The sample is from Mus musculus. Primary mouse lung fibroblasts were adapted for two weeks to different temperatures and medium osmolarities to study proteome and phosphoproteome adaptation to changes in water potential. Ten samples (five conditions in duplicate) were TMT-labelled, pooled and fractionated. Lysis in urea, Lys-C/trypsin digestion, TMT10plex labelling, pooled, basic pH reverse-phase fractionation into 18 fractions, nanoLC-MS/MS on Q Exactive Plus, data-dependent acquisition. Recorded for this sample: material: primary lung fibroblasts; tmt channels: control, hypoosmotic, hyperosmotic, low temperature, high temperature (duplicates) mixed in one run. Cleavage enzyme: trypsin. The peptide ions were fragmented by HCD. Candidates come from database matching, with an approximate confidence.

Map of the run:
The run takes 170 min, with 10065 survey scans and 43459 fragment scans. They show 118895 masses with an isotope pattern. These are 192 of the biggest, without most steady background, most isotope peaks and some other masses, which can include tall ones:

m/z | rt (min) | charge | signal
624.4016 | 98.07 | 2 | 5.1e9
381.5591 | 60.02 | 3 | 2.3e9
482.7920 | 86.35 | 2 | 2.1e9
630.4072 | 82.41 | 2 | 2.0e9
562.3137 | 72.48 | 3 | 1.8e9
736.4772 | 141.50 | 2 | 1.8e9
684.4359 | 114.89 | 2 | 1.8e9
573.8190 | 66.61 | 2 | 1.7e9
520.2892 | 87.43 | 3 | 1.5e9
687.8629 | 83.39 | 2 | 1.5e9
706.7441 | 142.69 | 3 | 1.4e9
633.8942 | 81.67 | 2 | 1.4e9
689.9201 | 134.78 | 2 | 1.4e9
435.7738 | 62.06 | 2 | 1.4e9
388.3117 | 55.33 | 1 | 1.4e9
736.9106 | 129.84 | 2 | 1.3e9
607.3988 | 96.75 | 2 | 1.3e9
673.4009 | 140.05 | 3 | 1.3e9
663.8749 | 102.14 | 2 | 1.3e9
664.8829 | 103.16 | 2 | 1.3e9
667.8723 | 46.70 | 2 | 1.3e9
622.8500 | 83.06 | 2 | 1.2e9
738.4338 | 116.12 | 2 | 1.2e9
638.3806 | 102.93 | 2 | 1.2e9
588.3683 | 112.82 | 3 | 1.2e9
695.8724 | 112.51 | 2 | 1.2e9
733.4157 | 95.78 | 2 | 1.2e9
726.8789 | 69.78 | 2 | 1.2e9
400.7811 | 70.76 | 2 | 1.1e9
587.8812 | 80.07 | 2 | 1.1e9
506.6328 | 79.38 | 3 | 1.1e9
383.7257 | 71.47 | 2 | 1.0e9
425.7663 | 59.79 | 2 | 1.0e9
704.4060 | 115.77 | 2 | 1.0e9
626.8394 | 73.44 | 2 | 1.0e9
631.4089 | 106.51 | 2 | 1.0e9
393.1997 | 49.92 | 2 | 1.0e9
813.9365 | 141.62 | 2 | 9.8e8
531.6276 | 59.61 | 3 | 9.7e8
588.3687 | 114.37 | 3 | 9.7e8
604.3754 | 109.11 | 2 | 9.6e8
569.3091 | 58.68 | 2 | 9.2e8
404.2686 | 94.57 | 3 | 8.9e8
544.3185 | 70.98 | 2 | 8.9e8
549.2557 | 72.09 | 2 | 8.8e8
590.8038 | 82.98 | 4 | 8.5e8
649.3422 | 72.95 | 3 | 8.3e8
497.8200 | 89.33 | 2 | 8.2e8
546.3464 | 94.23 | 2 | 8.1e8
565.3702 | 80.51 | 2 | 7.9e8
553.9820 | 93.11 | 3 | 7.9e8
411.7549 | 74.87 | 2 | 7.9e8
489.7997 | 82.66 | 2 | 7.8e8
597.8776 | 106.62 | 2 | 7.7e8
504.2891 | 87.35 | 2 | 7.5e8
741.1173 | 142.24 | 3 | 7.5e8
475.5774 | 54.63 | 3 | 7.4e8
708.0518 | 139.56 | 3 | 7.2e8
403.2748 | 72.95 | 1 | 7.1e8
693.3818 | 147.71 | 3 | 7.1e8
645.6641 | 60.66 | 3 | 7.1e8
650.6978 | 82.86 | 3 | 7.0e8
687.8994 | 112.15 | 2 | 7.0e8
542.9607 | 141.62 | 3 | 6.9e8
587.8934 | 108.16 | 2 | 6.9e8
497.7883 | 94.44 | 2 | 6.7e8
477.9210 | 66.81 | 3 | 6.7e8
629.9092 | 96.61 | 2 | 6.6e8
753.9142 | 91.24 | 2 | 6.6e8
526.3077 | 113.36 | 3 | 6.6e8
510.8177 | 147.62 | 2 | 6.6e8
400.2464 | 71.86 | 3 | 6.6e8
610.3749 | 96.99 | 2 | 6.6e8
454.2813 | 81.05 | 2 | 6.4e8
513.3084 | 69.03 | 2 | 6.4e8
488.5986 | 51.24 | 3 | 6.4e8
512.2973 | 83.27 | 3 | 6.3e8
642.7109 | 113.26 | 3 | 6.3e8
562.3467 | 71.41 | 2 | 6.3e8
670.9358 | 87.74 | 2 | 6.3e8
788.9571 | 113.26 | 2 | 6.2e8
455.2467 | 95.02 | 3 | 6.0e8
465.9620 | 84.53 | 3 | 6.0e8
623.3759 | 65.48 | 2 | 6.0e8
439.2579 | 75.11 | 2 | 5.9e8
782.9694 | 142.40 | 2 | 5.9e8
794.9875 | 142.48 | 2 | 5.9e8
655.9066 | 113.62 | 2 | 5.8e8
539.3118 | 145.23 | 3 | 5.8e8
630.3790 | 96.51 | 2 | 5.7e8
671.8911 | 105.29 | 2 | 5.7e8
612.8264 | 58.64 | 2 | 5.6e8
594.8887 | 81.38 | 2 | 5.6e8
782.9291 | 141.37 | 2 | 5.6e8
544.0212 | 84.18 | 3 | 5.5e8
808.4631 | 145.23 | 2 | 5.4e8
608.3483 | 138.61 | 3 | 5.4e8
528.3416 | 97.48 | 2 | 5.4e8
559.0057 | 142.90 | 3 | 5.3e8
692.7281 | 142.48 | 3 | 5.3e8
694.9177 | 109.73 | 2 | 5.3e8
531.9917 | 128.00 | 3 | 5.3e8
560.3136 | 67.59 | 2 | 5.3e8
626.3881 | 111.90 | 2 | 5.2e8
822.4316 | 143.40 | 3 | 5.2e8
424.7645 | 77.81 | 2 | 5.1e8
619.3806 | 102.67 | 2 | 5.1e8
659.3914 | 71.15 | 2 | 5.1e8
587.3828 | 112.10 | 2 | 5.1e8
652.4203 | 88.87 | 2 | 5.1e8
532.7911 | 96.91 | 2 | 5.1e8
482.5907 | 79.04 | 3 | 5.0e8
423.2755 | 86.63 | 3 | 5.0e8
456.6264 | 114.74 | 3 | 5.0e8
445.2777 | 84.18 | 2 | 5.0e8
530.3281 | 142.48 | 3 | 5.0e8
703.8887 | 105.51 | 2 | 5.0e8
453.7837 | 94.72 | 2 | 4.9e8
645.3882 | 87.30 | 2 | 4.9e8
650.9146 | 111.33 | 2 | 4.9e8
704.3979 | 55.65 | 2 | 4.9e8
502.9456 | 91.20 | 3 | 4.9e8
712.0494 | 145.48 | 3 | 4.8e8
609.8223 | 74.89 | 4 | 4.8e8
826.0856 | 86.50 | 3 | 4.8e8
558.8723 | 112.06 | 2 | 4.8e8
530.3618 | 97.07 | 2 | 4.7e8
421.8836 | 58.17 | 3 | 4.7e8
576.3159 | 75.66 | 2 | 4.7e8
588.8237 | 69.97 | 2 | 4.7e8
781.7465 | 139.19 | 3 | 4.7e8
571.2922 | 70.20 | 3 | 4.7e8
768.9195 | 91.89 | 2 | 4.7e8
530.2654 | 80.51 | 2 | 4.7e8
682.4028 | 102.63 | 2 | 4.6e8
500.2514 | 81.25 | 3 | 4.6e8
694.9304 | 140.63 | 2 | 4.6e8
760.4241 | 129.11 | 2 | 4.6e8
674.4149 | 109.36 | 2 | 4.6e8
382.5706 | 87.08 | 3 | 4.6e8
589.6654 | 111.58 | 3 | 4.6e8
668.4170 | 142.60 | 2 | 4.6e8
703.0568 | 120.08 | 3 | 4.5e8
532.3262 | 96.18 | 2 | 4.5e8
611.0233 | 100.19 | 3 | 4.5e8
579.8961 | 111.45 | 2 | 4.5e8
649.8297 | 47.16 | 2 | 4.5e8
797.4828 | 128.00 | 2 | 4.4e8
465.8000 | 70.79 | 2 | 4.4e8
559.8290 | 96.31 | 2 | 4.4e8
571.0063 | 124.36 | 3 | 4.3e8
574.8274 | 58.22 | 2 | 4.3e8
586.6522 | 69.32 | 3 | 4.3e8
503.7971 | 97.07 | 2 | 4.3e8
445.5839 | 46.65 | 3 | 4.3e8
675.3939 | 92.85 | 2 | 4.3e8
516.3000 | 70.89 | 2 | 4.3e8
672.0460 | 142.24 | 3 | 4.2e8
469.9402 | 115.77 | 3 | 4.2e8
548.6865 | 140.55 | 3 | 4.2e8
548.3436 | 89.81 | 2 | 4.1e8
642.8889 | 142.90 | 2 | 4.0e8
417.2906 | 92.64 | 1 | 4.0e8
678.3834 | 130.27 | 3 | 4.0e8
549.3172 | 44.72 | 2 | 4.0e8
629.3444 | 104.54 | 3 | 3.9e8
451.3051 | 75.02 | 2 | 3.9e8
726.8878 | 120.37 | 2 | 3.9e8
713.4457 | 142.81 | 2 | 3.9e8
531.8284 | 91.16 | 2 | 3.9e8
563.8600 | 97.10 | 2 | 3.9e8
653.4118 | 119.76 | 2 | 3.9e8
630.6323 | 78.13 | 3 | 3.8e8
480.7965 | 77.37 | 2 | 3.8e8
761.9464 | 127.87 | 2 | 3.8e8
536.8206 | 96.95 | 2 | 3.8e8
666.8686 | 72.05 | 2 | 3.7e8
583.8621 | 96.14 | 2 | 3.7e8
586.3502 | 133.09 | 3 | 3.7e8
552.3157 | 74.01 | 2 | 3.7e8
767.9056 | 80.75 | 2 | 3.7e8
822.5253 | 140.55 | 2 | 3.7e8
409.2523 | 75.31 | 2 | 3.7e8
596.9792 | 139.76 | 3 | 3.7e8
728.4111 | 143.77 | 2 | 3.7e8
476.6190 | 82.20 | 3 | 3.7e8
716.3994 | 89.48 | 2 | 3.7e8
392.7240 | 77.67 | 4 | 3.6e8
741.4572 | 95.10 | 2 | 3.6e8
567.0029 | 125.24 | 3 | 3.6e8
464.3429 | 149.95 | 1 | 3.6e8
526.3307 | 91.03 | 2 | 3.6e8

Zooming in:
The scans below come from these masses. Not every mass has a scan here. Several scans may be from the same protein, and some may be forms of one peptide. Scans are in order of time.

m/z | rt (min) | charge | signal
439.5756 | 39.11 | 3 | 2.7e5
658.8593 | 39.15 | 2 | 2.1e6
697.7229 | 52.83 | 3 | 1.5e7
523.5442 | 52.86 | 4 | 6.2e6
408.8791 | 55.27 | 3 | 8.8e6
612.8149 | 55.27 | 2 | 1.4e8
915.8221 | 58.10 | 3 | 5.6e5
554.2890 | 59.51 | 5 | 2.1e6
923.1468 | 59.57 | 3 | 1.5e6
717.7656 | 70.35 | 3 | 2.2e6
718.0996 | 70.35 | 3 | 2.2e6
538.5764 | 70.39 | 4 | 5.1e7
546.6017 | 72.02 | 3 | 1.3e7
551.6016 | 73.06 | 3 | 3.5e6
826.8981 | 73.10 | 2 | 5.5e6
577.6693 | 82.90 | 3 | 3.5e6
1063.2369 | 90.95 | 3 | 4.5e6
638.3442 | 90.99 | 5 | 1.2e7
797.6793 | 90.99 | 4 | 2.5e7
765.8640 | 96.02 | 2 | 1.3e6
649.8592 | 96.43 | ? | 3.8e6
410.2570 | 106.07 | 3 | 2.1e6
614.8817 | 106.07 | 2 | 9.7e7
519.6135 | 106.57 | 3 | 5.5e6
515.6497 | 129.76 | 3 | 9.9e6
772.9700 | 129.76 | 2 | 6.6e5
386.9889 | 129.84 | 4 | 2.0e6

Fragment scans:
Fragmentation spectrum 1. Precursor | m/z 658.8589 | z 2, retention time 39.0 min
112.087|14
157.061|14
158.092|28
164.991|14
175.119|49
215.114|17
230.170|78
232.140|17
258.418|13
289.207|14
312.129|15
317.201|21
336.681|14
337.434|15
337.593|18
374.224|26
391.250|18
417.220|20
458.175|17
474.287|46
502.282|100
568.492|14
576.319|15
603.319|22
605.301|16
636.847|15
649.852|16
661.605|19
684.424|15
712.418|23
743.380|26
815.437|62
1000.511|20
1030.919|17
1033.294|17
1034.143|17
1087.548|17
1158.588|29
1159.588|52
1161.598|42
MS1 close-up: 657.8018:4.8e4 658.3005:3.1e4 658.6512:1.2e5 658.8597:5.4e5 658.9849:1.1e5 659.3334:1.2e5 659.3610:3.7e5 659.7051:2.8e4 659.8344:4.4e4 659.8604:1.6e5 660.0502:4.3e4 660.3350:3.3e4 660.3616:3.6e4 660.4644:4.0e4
Candidates, best first:
1) [TMT6plex]-SGQPLTGTNGR (99%)
From: Myotubularin-related protein 9 (Mtmr9, Q9Z2D0)
Labelled peaks:
  112.087 Imm-R-NH3
  158.092 y1-NH3
  175.119 y1
  215.114 y2-NH3
  230.170 intact tag
  232.140 y2
  289.207 a1
  317.201 b1
  374.224 b2
  474.287 a3
  502.282 b3
  605.301 y6
  649.852 precursor-H2O 2+
  684.424 a5
  712.418 b5
  815.437 y8
  1000.511 y10

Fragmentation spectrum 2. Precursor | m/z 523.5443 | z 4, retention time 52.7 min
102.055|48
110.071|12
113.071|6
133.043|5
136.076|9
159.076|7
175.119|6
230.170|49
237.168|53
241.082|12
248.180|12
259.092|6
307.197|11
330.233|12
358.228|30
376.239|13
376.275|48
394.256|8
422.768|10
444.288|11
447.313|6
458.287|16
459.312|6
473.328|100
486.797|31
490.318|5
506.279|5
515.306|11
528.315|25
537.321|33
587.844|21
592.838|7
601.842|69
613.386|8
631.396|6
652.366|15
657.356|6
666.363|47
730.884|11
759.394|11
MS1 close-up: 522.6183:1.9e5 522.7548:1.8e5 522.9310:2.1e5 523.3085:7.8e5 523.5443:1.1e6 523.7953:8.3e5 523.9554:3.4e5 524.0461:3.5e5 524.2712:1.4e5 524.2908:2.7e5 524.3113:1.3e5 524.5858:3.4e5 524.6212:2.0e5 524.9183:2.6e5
Candidates, best first:
1) [TMT6plex]-K[TMT6plex]AEGAGTEEEGTPK[TMT6plex] (99%)
From: Brain acid soluble protein 1 (Basp1, Q91XV3)
Labelled peaks:
  102.055 Imm-E
  159.076 int(GT)
  230.170 intact tag
  237.168 y2 2+
  241.082 int(EE-H2O)
  259.092 int(EE)
  307.197 y4-H2O 2+
  376.275 y1
  394.256 b3 2+
  422.768 b4 2+
  458.287 b5 2+
  473.328 y2
  486.797 b6 2+
  528.315 b7-H2O 2+
  537.321 b7 2+
  592.838 b8-H2O 2+
  601.842 b8 2+
  613.386 y4-H2O
  631.396 y4
  657.356 b9-H2O 2+
  666.363 b9 2+
  730.884 b10 2+
  759.394 b11 2+

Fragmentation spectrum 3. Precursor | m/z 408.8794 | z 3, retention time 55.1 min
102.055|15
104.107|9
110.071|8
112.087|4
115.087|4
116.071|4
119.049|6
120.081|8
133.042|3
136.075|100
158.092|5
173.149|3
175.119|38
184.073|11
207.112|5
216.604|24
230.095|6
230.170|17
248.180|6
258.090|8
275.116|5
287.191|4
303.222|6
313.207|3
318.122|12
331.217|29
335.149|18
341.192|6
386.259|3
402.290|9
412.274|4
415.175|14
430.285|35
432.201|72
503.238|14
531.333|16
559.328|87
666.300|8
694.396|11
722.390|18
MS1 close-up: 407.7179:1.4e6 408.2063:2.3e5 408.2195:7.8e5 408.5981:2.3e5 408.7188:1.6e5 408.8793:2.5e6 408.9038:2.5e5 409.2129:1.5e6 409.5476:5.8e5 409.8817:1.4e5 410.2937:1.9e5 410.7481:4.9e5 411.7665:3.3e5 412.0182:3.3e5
Candidates, best first:
1) [TMT6plex]-TVEYAPC[Carbamidomethyl]R (99%)
From: Integrin alpha-V (Itgav, P43406)
Labelled peaks:
  102.055 Imm-E
  112.087 Imm-R-NH3
  133.042 Imm-C(cam)
  136.075 Imm-Y
  158.092 y1-NH3
  175.119 y1
  216.604 y3 2+
  230.095 int(PC[Carbamidomethyl]-CO)
  230.170 intact tag
  258.090 int(PC[Carbamidomethyl])
  303.222 a1
  318.122 y2-NH3
  331.217 b1
  335.149 y2
  402.290 a2
  412.274 b2-H2O
  415.175 y3-NH3
  430.285 b2
  432.201 y3
  503.238 y4
  531.333 a3
  559.328 b3
  666.300 y5
  694.396 a4
  722.390 b4

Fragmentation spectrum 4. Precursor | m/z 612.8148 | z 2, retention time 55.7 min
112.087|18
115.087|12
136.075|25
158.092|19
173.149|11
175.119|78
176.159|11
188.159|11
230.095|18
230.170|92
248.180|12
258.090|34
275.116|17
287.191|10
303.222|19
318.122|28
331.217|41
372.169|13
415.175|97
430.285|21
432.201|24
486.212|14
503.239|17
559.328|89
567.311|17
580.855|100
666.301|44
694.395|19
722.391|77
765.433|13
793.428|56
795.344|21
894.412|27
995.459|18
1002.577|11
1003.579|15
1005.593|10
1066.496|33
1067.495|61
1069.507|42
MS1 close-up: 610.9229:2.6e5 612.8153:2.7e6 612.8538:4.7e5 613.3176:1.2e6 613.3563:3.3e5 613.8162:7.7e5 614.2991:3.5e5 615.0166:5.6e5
The same neutral mass as scan 3, at another charge. Recurring here: scan 3's b1, b2, b3, b4, y1, y3, y4 and y5.
Candidates, best first:
1) [TMT6plex]-TVEYAPC[Carbamidomethyl]R (99%)
From: Integrin alpha-V (Itgav, P43406)
Labelled peaks:
  112.087 Imm-R-NH3
  136.075 Imm-Y
  158.092 y1-NH3
  175.119 y1
  230.095 int(PC[Carbamidomethyl]-CO)
  230.170 intact tag
  258.090 int(PC[Carbamidomethyl])
  303.222 a1
  318.122 y2-NH3
  331.217 b1
  415.175 y3-NH3
  430.285 b2
  432.201 y3
  486.212 y4-NH3
  503.239 y4
  559.328 b3
  666.301 y5
  694.395 a4
  722.391 b4
  765.433 a5
  793.428 b5
  795.344 y6
  894.412 y7

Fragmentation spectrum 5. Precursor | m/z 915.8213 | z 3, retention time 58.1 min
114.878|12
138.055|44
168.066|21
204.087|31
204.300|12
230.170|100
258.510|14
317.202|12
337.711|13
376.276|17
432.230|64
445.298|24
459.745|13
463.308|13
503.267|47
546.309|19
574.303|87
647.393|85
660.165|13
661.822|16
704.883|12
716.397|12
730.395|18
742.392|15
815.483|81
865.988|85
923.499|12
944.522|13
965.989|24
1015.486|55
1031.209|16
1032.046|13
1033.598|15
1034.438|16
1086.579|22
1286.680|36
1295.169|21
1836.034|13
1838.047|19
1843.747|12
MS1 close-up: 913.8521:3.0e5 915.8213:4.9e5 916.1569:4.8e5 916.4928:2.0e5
Candidates, best first:
1) [TMT6plex]-SDAAPAASDSK[TMT6plex]PSSAEPAPSSK[TMT6plex] (99%)
From: Brain acid soluble protein 1 (Basp1, Q91XV3)
Labelled peaks:
  230.170 intact tag
  317.202 b1
  376.276 y1
  432.230 b2
  445.298 y2-H2O
  463.308 y2
  503.267 b3
  546.309 a4
  574.303 b4
  647.393 y4
  730.395 b11 2+
  742.392 b6
  815.483 y6
  865.988 y13 2+
  923.499 y14 2+
  944.522 y7
  965.989 b16 2+
  1015.486 b9
  1086.579 y18 2+
  1286.680 y11

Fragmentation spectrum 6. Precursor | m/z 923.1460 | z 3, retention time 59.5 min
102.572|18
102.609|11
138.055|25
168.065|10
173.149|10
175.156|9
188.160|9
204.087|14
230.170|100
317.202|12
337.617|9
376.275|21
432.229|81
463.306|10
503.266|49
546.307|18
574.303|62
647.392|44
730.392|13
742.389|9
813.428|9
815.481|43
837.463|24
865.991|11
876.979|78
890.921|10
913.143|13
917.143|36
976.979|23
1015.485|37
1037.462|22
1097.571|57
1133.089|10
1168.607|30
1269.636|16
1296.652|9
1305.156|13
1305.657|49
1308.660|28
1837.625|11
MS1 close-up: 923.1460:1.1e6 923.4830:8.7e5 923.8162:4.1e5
Relative to scan 5, the neutral mass is about 21.97 Da heavier. Shared peaks include scan 5's b4, b6, b9, b11 2+, y1, y2, y4 and y6. Moved by the same mass, divided by the ion's charge: that scan's b16 2+ to 976.979, y11 to 1308.660, y13 2+ to 876.979, y18 2+ to 1097.571.
Candidates, best first:
1) [TMT6plex]-SDAAPAASDSK[TMT6plex]PSSAEPAPSSK[TMT6plex] plus a sodium ion in place of a proton (+21.982 Da), site not determined (90%)
From: Brain acid soluble protein 1 (Basp1, Q91XV3)
Labelled peaks:
  230.170 intact tag
  317.202 b1
  376.275 y1
  432.229 b2
  463.306 y2
  503.266 b3
  546.307 a4
  574.303 b4
  647.392 y4
  730.392 b11 2+
  742.389 b6
  813.428 b7
  815.481 y6
  876.979 y13 2+
  917.143 precursor-H2O 3+
  976.979 b16 2+
  1015.485 b9
  1097.571 y18 2+
  1133.089 y19 2+
  1168.607 y20 2+
  1308.660 y11

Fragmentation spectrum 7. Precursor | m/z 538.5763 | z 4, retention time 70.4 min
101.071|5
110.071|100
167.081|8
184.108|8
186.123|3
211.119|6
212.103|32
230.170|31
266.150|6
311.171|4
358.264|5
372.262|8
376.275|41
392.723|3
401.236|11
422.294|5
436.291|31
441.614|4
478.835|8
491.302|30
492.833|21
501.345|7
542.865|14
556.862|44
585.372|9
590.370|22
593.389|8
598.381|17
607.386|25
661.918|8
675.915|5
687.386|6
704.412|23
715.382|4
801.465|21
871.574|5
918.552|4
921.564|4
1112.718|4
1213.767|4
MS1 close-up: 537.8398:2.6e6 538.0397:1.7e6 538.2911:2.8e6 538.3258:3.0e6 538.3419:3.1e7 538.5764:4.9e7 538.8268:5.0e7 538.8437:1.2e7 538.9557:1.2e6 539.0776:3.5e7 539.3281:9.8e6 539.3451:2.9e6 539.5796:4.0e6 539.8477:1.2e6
Candidates, best first:
1) [TMT6plex]-K[TMT6plex]GVQLQTHPNVDK[TMT6plex] (99%)
From: Coatomer subunit delta (Arcn1, Q5XJY5)
Labelled peaks:
  101.071 Imm-Q
  110.071 Imm-H
  184.108 int(PN-CO)
  212.103 int(PN)
  230.170 intact tag
  311.171 int(PNV)
  358.264 y1-H2O
  372.262 b3 2+
  376.275 y1
  392.723 y5-NH3 2+
  401.236 y5 2+
  436.291 b4 2+
  491.302 y2
  492.833 b5 2+
  556.862 b6 2+
  590.370 y3
  598.381 b7-H2O 2+
  607.386 b7 2+
  675.915 b8 2+
  687.386 y4-NH3
  704.412 y4
  801.465 y5
  871.574 b4
  1112.718 b6
  1213.767 b7

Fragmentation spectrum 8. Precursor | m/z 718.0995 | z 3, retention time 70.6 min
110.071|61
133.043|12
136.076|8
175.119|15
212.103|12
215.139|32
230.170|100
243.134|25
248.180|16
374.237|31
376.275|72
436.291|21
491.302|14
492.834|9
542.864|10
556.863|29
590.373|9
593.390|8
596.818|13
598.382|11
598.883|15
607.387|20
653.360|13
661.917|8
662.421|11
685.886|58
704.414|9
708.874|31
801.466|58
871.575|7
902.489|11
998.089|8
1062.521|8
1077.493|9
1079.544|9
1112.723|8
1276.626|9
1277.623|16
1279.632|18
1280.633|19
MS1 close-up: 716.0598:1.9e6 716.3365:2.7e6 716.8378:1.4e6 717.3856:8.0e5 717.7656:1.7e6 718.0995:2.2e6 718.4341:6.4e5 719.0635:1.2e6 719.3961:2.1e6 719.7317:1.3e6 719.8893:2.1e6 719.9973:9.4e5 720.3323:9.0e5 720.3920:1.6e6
Candidates, best first:
1) [TMT6plex]-K[TMT6plex]GVQLQTHPNVDK[TMT6plex] isolated at M+1 (99%)
From: Coatomer subunit delta (Arcn1, Q5XJY5)
Labelled peaks:
  110.071 Imm-H
  212.103 int(PN)
  230.170 intact tag
  376.275 y1
  436.291 b4 2+
  491.302 y2
  492.834 b5 2+
  556.863 b6 2+
  590.373 y3
  598.382 b7-H2O 2+
  598.883 b7-H2O 2+ iso1
  607.387 b7 2+
  704.414 y4
  801.466 y5
  871.575 b4
  1112.723 b6

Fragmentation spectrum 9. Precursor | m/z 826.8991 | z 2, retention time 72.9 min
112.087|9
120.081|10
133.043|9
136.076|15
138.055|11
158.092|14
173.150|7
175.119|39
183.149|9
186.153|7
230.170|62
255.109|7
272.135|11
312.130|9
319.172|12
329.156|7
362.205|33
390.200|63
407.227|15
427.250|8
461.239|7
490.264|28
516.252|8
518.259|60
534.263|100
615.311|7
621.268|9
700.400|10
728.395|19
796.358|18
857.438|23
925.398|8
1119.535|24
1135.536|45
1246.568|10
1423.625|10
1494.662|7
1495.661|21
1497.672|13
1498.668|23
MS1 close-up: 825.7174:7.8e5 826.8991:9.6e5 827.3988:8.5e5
Candidates, best first:
1) [TMT6plex]-C[Carbamidomethyl]QPIEFDSTGNR (99%)
From: Integrin alpha-V (Itgav, P43406)
Labelled peaks:
  112.087 Imm-R-NH3
  120.081 Imm-F
  133.043 Imm-C(cam)
  158.092 y1-NH3
  175.119 y1
  230.170 intact tag
  272.135 y2-NH3
  329.156 y3-NH3
  362.205 a1
  390.200 b1
  490.264 a2
  516.252 y5-H2O
  518.259 b2
  534.263 y5
  615.311 b3
  700.400 a4
  728.395 b4
  796.358 y7
  857.438 b5
  925.398 y8
  1119.535 b7
  1135.536 y10
  1246.568 y11-NH3

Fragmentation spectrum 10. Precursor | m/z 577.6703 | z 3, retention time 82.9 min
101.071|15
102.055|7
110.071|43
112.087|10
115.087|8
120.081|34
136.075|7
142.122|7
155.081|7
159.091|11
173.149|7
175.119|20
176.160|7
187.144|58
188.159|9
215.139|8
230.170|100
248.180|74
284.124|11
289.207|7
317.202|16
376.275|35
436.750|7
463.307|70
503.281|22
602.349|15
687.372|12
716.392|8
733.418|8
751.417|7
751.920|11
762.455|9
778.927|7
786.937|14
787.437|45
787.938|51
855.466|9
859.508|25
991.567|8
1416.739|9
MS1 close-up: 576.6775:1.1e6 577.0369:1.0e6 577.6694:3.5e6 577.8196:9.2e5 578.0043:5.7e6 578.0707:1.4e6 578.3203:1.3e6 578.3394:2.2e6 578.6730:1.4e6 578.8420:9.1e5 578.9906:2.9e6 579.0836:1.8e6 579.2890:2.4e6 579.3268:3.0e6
Candidates, best first:
1) [TMT6plex]-SWVNRPGELSK[TMT6plex] (99%)
From: Myotubularin-related protein 9 (Mtmr9, Q9Z2D0)
Labelled peaks:
  102.055 Imm-E
  112.087 Imm-R-NH3
  159.091 Imm-W
  230.170 intact tag
  284.124 int(PGE)
  289.207 a1
  317.202 b1
  376.275 y1
  436.750 b5 2+
  463.307 y2
  503.281 b2
  602.349 b3
  716.392 b4
  762.455 y5
  855.466 b5-NH3
  859.508 y6

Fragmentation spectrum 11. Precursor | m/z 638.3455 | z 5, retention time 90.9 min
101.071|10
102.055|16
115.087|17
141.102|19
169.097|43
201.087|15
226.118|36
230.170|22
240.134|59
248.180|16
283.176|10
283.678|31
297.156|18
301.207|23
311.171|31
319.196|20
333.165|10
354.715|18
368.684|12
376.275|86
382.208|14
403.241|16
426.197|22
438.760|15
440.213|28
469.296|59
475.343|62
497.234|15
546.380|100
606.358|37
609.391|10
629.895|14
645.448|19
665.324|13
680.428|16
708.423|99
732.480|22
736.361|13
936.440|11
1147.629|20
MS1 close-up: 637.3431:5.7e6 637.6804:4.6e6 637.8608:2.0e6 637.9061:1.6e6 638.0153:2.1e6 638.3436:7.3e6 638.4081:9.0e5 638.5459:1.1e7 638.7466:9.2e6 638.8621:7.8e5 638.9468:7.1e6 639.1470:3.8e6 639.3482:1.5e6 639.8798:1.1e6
Candidates, best first:
1) [TMT6plex]-APAPAAPAAAEPQAEAPAAAASSEQSVAVK[TMT6plex] (90%)
From: Brain acid soluble protein 1 (Basp1, Q91XV3)
Labelled peaks:
  101.071 Imm-Q
  102.055 Imm-E
  141.102 int(PA-CO)
  169.097 int(PA)
  201.087 int(AE)
  226.118 int(PQ)
  230.170 intact tag
  240.134 int(APA)
  297.156 int(PQA)
  301.207 b1
  311.171 int(APAA)
  376.275 y1
  382.208 int(PAAAA)
  426.197 int(AEPQ)
  440.213 int(PAAAE)
  469.296 b3
  475.343 y2
  497.234 int(PQAEA)
  546.380 y3
  645.448 y4
  680.428 a6
  708.423 b6
  732.480 y5
  1147.629 b11

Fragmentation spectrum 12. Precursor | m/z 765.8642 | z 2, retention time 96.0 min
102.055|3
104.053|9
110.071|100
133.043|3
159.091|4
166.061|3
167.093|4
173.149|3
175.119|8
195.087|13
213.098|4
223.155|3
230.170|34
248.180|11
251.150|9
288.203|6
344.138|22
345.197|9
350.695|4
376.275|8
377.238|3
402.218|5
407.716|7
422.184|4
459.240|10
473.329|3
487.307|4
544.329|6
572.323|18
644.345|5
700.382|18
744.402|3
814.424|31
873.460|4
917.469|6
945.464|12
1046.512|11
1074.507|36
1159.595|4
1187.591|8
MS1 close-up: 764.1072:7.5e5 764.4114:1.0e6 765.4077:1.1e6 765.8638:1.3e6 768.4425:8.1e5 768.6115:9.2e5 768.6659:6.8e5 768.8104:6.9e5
Candidates, best first:
1) [TMT6plex]-DGGLQNMELHGM (99%)
From: Coatomer subunit delta (Arcn1, Q5XJY5)
Labelled peaks:
  102.055 Imm-E
  104.053 Imm-M
  110.071 Imm-H
  167.093 int(HG-CO)
  195.087 int(HG)
  223.155 int(LH-CO)
  230.170 intact tag
  251.150 int(LH)
  344.138 y3
  345.197 b1
  402.218 b2
  459.240 b3
  544.329 a4
  572.323 b4
  700.382 b5
  814.424 b6
  917.469 a7
  945.464 b7
  1046.512 a8
  1074.507 b8
  1159.595 a9
  1187.591 b9

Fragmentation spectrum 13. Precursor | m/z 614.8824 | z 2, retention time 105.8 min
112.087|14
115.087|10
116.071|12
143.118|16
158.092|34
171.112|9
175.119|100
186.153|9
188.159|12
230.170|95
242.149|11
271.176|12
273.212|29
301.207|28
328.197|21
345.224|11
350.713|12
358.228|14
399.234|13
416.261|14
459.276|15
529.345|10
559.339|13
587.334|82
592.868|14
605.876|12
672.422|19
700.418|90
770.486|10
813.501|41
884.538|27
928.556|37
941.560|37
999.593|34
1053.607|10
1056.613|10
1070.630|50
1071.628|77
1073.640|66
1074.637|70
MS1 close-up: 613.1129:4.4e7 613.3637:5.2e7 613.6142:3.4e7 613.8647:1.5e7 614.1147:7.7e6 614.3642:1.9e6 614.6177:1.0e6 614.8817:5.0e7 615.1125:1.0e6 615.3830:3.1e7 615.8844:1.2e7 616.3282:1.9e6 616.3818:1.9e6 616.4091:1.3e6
Candidates, best first:
1) [TMT6plex]-AGTQLLAGLR (99%)
From: Integrin alpha-V (Itgav, P43406)
Labelled peaks:
  112.087 Imm-R-NH3
  143.118 int(GL-CO)
  158.092 y1-NH3
  171.112 int(GL)
  175.119 y1
  230.170 intact tag
  242.149 int(QL)
  271.176 y2-NH3
  273.212 a1
  301.207 b1
  328.197 y3-NH3
  345.224 y3
  358.228 b2
  399.234 y4-NH3
  416.261 y4
  459.276 b3
  529.345 y5
  559.339 a4
  587.334 b4
  605.876 precursor-H2O 2+
  672.422 a5
  700.418 b5
  770.486 y7
  813.501 b6
  884.538 b7
  928.556 y9
  941.560 b8

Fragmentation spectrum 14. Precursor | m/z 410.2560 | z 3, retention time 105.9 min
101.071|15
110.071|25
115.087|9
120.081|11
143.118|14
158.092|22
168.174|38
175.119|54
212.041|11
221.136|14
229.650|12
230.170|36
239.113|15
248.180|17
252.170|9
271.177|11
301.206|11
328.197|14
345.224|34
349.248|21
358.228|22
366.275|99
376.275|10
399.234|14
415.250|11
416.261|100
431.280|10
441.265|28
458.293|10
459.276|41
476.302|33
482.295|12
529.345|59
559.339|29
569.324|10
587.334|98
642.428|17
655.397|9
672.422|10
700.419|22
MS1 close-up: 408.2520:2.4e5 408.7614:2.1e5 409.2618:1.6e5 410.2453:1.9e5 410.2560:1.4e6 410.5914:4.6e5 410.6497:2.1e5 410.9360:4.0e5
The same neutral mass as scan 13, at another charge and at about the same time. Recurring here: that scan's b2, b3, b4, b5, y1, y3, y4 and y5.
Candidates, best first:
1) [TMT6plex]-AGTQLLAGLR (99%)
From: Integrin alpha-V (Itgav, P43406)
Labelled peaks:
  101.071 Imm-Q
  158.092 y1-NH3
  175.119 y1
  230.170 intact tag
  271.177 y2-NH3
  301.206 b1
  328.197 y3-NH3
  345.224 y3
  358.228 b2
  399.234 y4-NH3
  416.261 y4
  431.280 a3
  441.265 b3-H2O
  459.276 b3
  529.345 y5
  559.339 a4
  569.324 b4-H2O
  587.334 b4
  642.428 y6
  672.422 a5
  700.419 b5

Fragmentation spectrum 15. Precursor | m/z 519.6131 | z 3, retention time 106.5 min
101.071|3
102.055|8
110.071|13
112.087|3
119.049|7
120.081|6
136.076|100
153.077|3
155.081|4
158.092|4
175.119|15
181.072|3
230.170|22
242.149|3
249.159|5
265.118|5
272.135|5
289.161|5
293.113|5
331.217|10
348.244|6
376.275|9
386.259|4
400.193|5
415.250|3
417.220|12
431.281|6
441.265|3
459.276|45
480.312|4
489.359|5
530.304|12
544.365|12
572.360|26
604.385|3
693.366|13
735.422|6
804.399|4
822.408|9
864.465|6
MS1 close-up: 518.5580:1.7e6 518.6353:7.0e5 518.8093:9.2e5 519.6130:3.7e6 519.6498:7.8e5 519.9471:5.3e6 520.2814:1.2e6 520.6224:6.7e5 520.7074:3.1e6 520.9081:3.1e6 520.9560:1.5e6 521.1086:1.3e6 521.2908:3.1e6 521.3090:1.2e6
Candidates, best first:
1) [TMT6plex]-TQLYEYLQNR (99%)
From: Nucleolar protein 58 (Nop58, Q6DFW4)
Labelled peaks:
  101.071 Imm-Q
  102.055 Imm-E
  112.087 Imm-R-NH3
  136.076 Imm-Y
  158.092 y1-NH3
  175.119 y1
  230.170 intact tag
  242.149 int(QL)
  265.118 int(YE-CO)
  272.135 y2-NH3
  289.161 y2
  293.113 int(YE)
  331.217 b1
  400.193 y3-NH3
  417.220 y3
  431.281 a2
  441.265 b2-H2O
  459.276 b2
  530.304 y4
  544.365 a3
  572.360 b3
  693.366 y5
  735.422 b4
  804.399 y6-H2O
  822.408 y6
  864.465 b5

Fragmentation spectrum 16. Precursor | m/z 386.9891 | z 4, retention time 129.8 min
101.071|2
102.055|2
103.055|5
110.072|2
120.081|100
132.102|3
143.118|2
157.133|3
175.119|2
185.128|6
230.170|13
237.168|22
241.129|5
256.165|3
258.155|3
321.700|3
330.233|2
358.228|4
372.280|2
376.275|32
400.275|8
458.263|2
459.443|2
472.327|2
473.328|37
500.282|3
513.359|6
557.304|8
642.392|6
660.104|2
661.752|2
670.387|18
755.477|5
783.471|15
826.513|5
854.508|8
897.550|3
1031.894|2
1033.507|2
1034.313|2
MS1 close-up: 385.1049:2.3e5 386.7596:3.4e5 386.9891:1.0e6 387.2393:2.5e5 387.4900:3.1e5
Candidates, best first:
1) TRIEGLLAAFPK[TMT6plex] (99%)
From: Coatomer subunit delta (Arcn1, Q5XJY5)
Labelled peaks:
  102.055 Imm-E
  120.081 Imm-F
  157.133 int(LA-CO)
  185.128 int(LA)
  230.170 intact tag
  237.168 y2 2+
  241.129 b2-NH3
  256.165 int(LAA)
  258.155 b2
  376.275 y1
  473.328 y2
  500.282 b4
  557.304 b5
  642.392 a6
  670.387 b6
  755.477 a7
  783.471 b7
  826.513 a8
  854.508 b8

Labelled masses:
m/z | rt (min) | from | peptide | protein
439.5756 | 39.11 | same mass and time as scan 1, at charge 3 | [TMT6plex]-SGQPLTGTNGR | Mtmr9
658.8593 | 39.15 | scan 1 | [TMT6plex]-SGQPLTGTNGR | Mtmr9
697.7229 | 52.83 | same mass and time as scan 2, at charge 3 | [TMT6plex]-K[TMT6plex]AEGAGTEEEGTPK[TMT6plex] | Basp1
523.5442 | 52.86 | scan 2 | [TMT6plex]-K[TMT6plex]AEGAGTEEEGTPK[TMT6plex] | Basp1
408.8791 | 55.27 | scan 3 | [TMT6plex]-TVEYAPC[Carbamidomethyl]R | Itgav
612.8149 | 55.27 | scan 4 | [TMT6plex]-TVEYAPC[Carbamidomethyl]R | Itgav
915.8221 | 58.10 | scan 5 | [TMT6plex]-SDAAPAASDSK[TMT6plex]PSSAEPAPSSK[TMT6plex] | Basp1
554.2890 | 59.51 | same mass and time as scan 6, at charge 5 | [TMT6plex]-SDAAPAASDSK[TMT6plex]PSSAEPAPSSK[TMT6plex] and a sodium ion in place of a proton (+21.982 Da), position not fixed by the fragments | Basp1
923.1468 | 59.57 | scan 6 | [TMT6plex]-SDAAPAASDSK[TMT6plex]PSSAEPAPSSK[TMT6plex] plus a sodium ion in place of a proton (+21.982 Da), site not determined | Basp1
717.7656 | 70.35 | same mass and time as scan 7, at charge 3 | [TMT6plex]-K[TMT6plex]GVQLQTHPNVDK[TMT6plex] | Arcn1
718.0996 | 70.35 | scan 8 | [TMT6plex]-K[TMT6plex]GVQLQTHPNVDK[TMT6plex] isolated at M+1 | Arcn1
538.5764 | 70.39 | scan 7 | [TMT6plex]-K[TMT6plex]GVQLQTHPNVDK[TMT6plex] | Arcn1
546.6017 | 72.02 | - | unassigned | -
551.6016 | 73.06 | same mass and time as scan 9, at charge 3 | [TMT6plex]-C[Carbamidomethyl]QPIEFDSTGNR | Itgav
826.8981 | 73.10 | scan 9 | [TMT6plex]-C[Carbamidomethyl]QPIEFDSTGNR | Itgav
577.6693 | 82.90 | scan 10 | [TMT6plex]-SWVNRPGELSK[TMT6plex] | Mtmr9
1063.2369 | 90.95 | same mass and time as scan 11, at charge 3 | [TMT6plex]-APAPAAPAAAEPQAEAPAAAASSEQSVAVK[TMT6plex] | Basp1
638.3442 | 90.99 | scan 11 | [TMT6plex]-APAPAAPAAAEPQAEAPAAAASSEQSVAVK[TMT6plex] | Basp1
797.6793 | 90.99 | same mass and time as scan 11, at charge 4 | [TMT6plex]-APAPAAPAAAEPQAEAPAAAASSEQSVAVK[TMT6plex] | Basp1
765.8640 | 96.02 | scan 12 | [TMT6plex]-DGGLQNMELHGM | Arcn1
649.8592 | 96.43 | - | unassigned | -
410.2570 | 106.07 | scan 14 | [TMT6plex]-AGTQLLAGLR | Itgav
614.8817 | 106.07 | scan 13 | [TMT6plex]-AGTQLLAGLR | Itgav
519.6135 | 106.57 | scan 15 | [TMT6plex]-TQLYEYLQNR | Nop58
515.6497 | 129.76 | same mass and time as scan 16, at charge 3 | TRIEGLLAAFPK[TMT6plex] | Arcn1
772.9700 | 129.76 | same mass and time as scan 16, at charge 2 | TRIEGLLAAFPK[TMT6plex] | Arcn1
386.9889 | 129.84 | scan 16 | TRIEGLLAAFPK[TMT6plex] | Arcn1

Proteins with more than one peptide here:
- Scans 1 and 10: 2 peptides of Myotubularin-related protein 9 (Mtmr9, Q9Z2D0). These scans cover residues 202-212 and 459-469 of its 545 residues.
- Scans 2, 5, 6 and 11: 3 peptides of Brain acid soluble protein 1 (Basp1, Q91XV3). These scans cover residues 25-38, 160-181 and 196-225 of its 226 residues.
- Scans 3, 4, 9, 13 and 14: 3 peptides of Integrin alpha-V (Itgav, P43406). These scans cover residues 97-108, 166-173 and 719-728 of its 1044 residues.
- Scans 7, 8, 12 and 16: 3 peptides of Coatomer subunit delta (Arcn1, Q5XJY5). These scans cover residues 27-38, 289-300 and 323-335 of its 511 residues.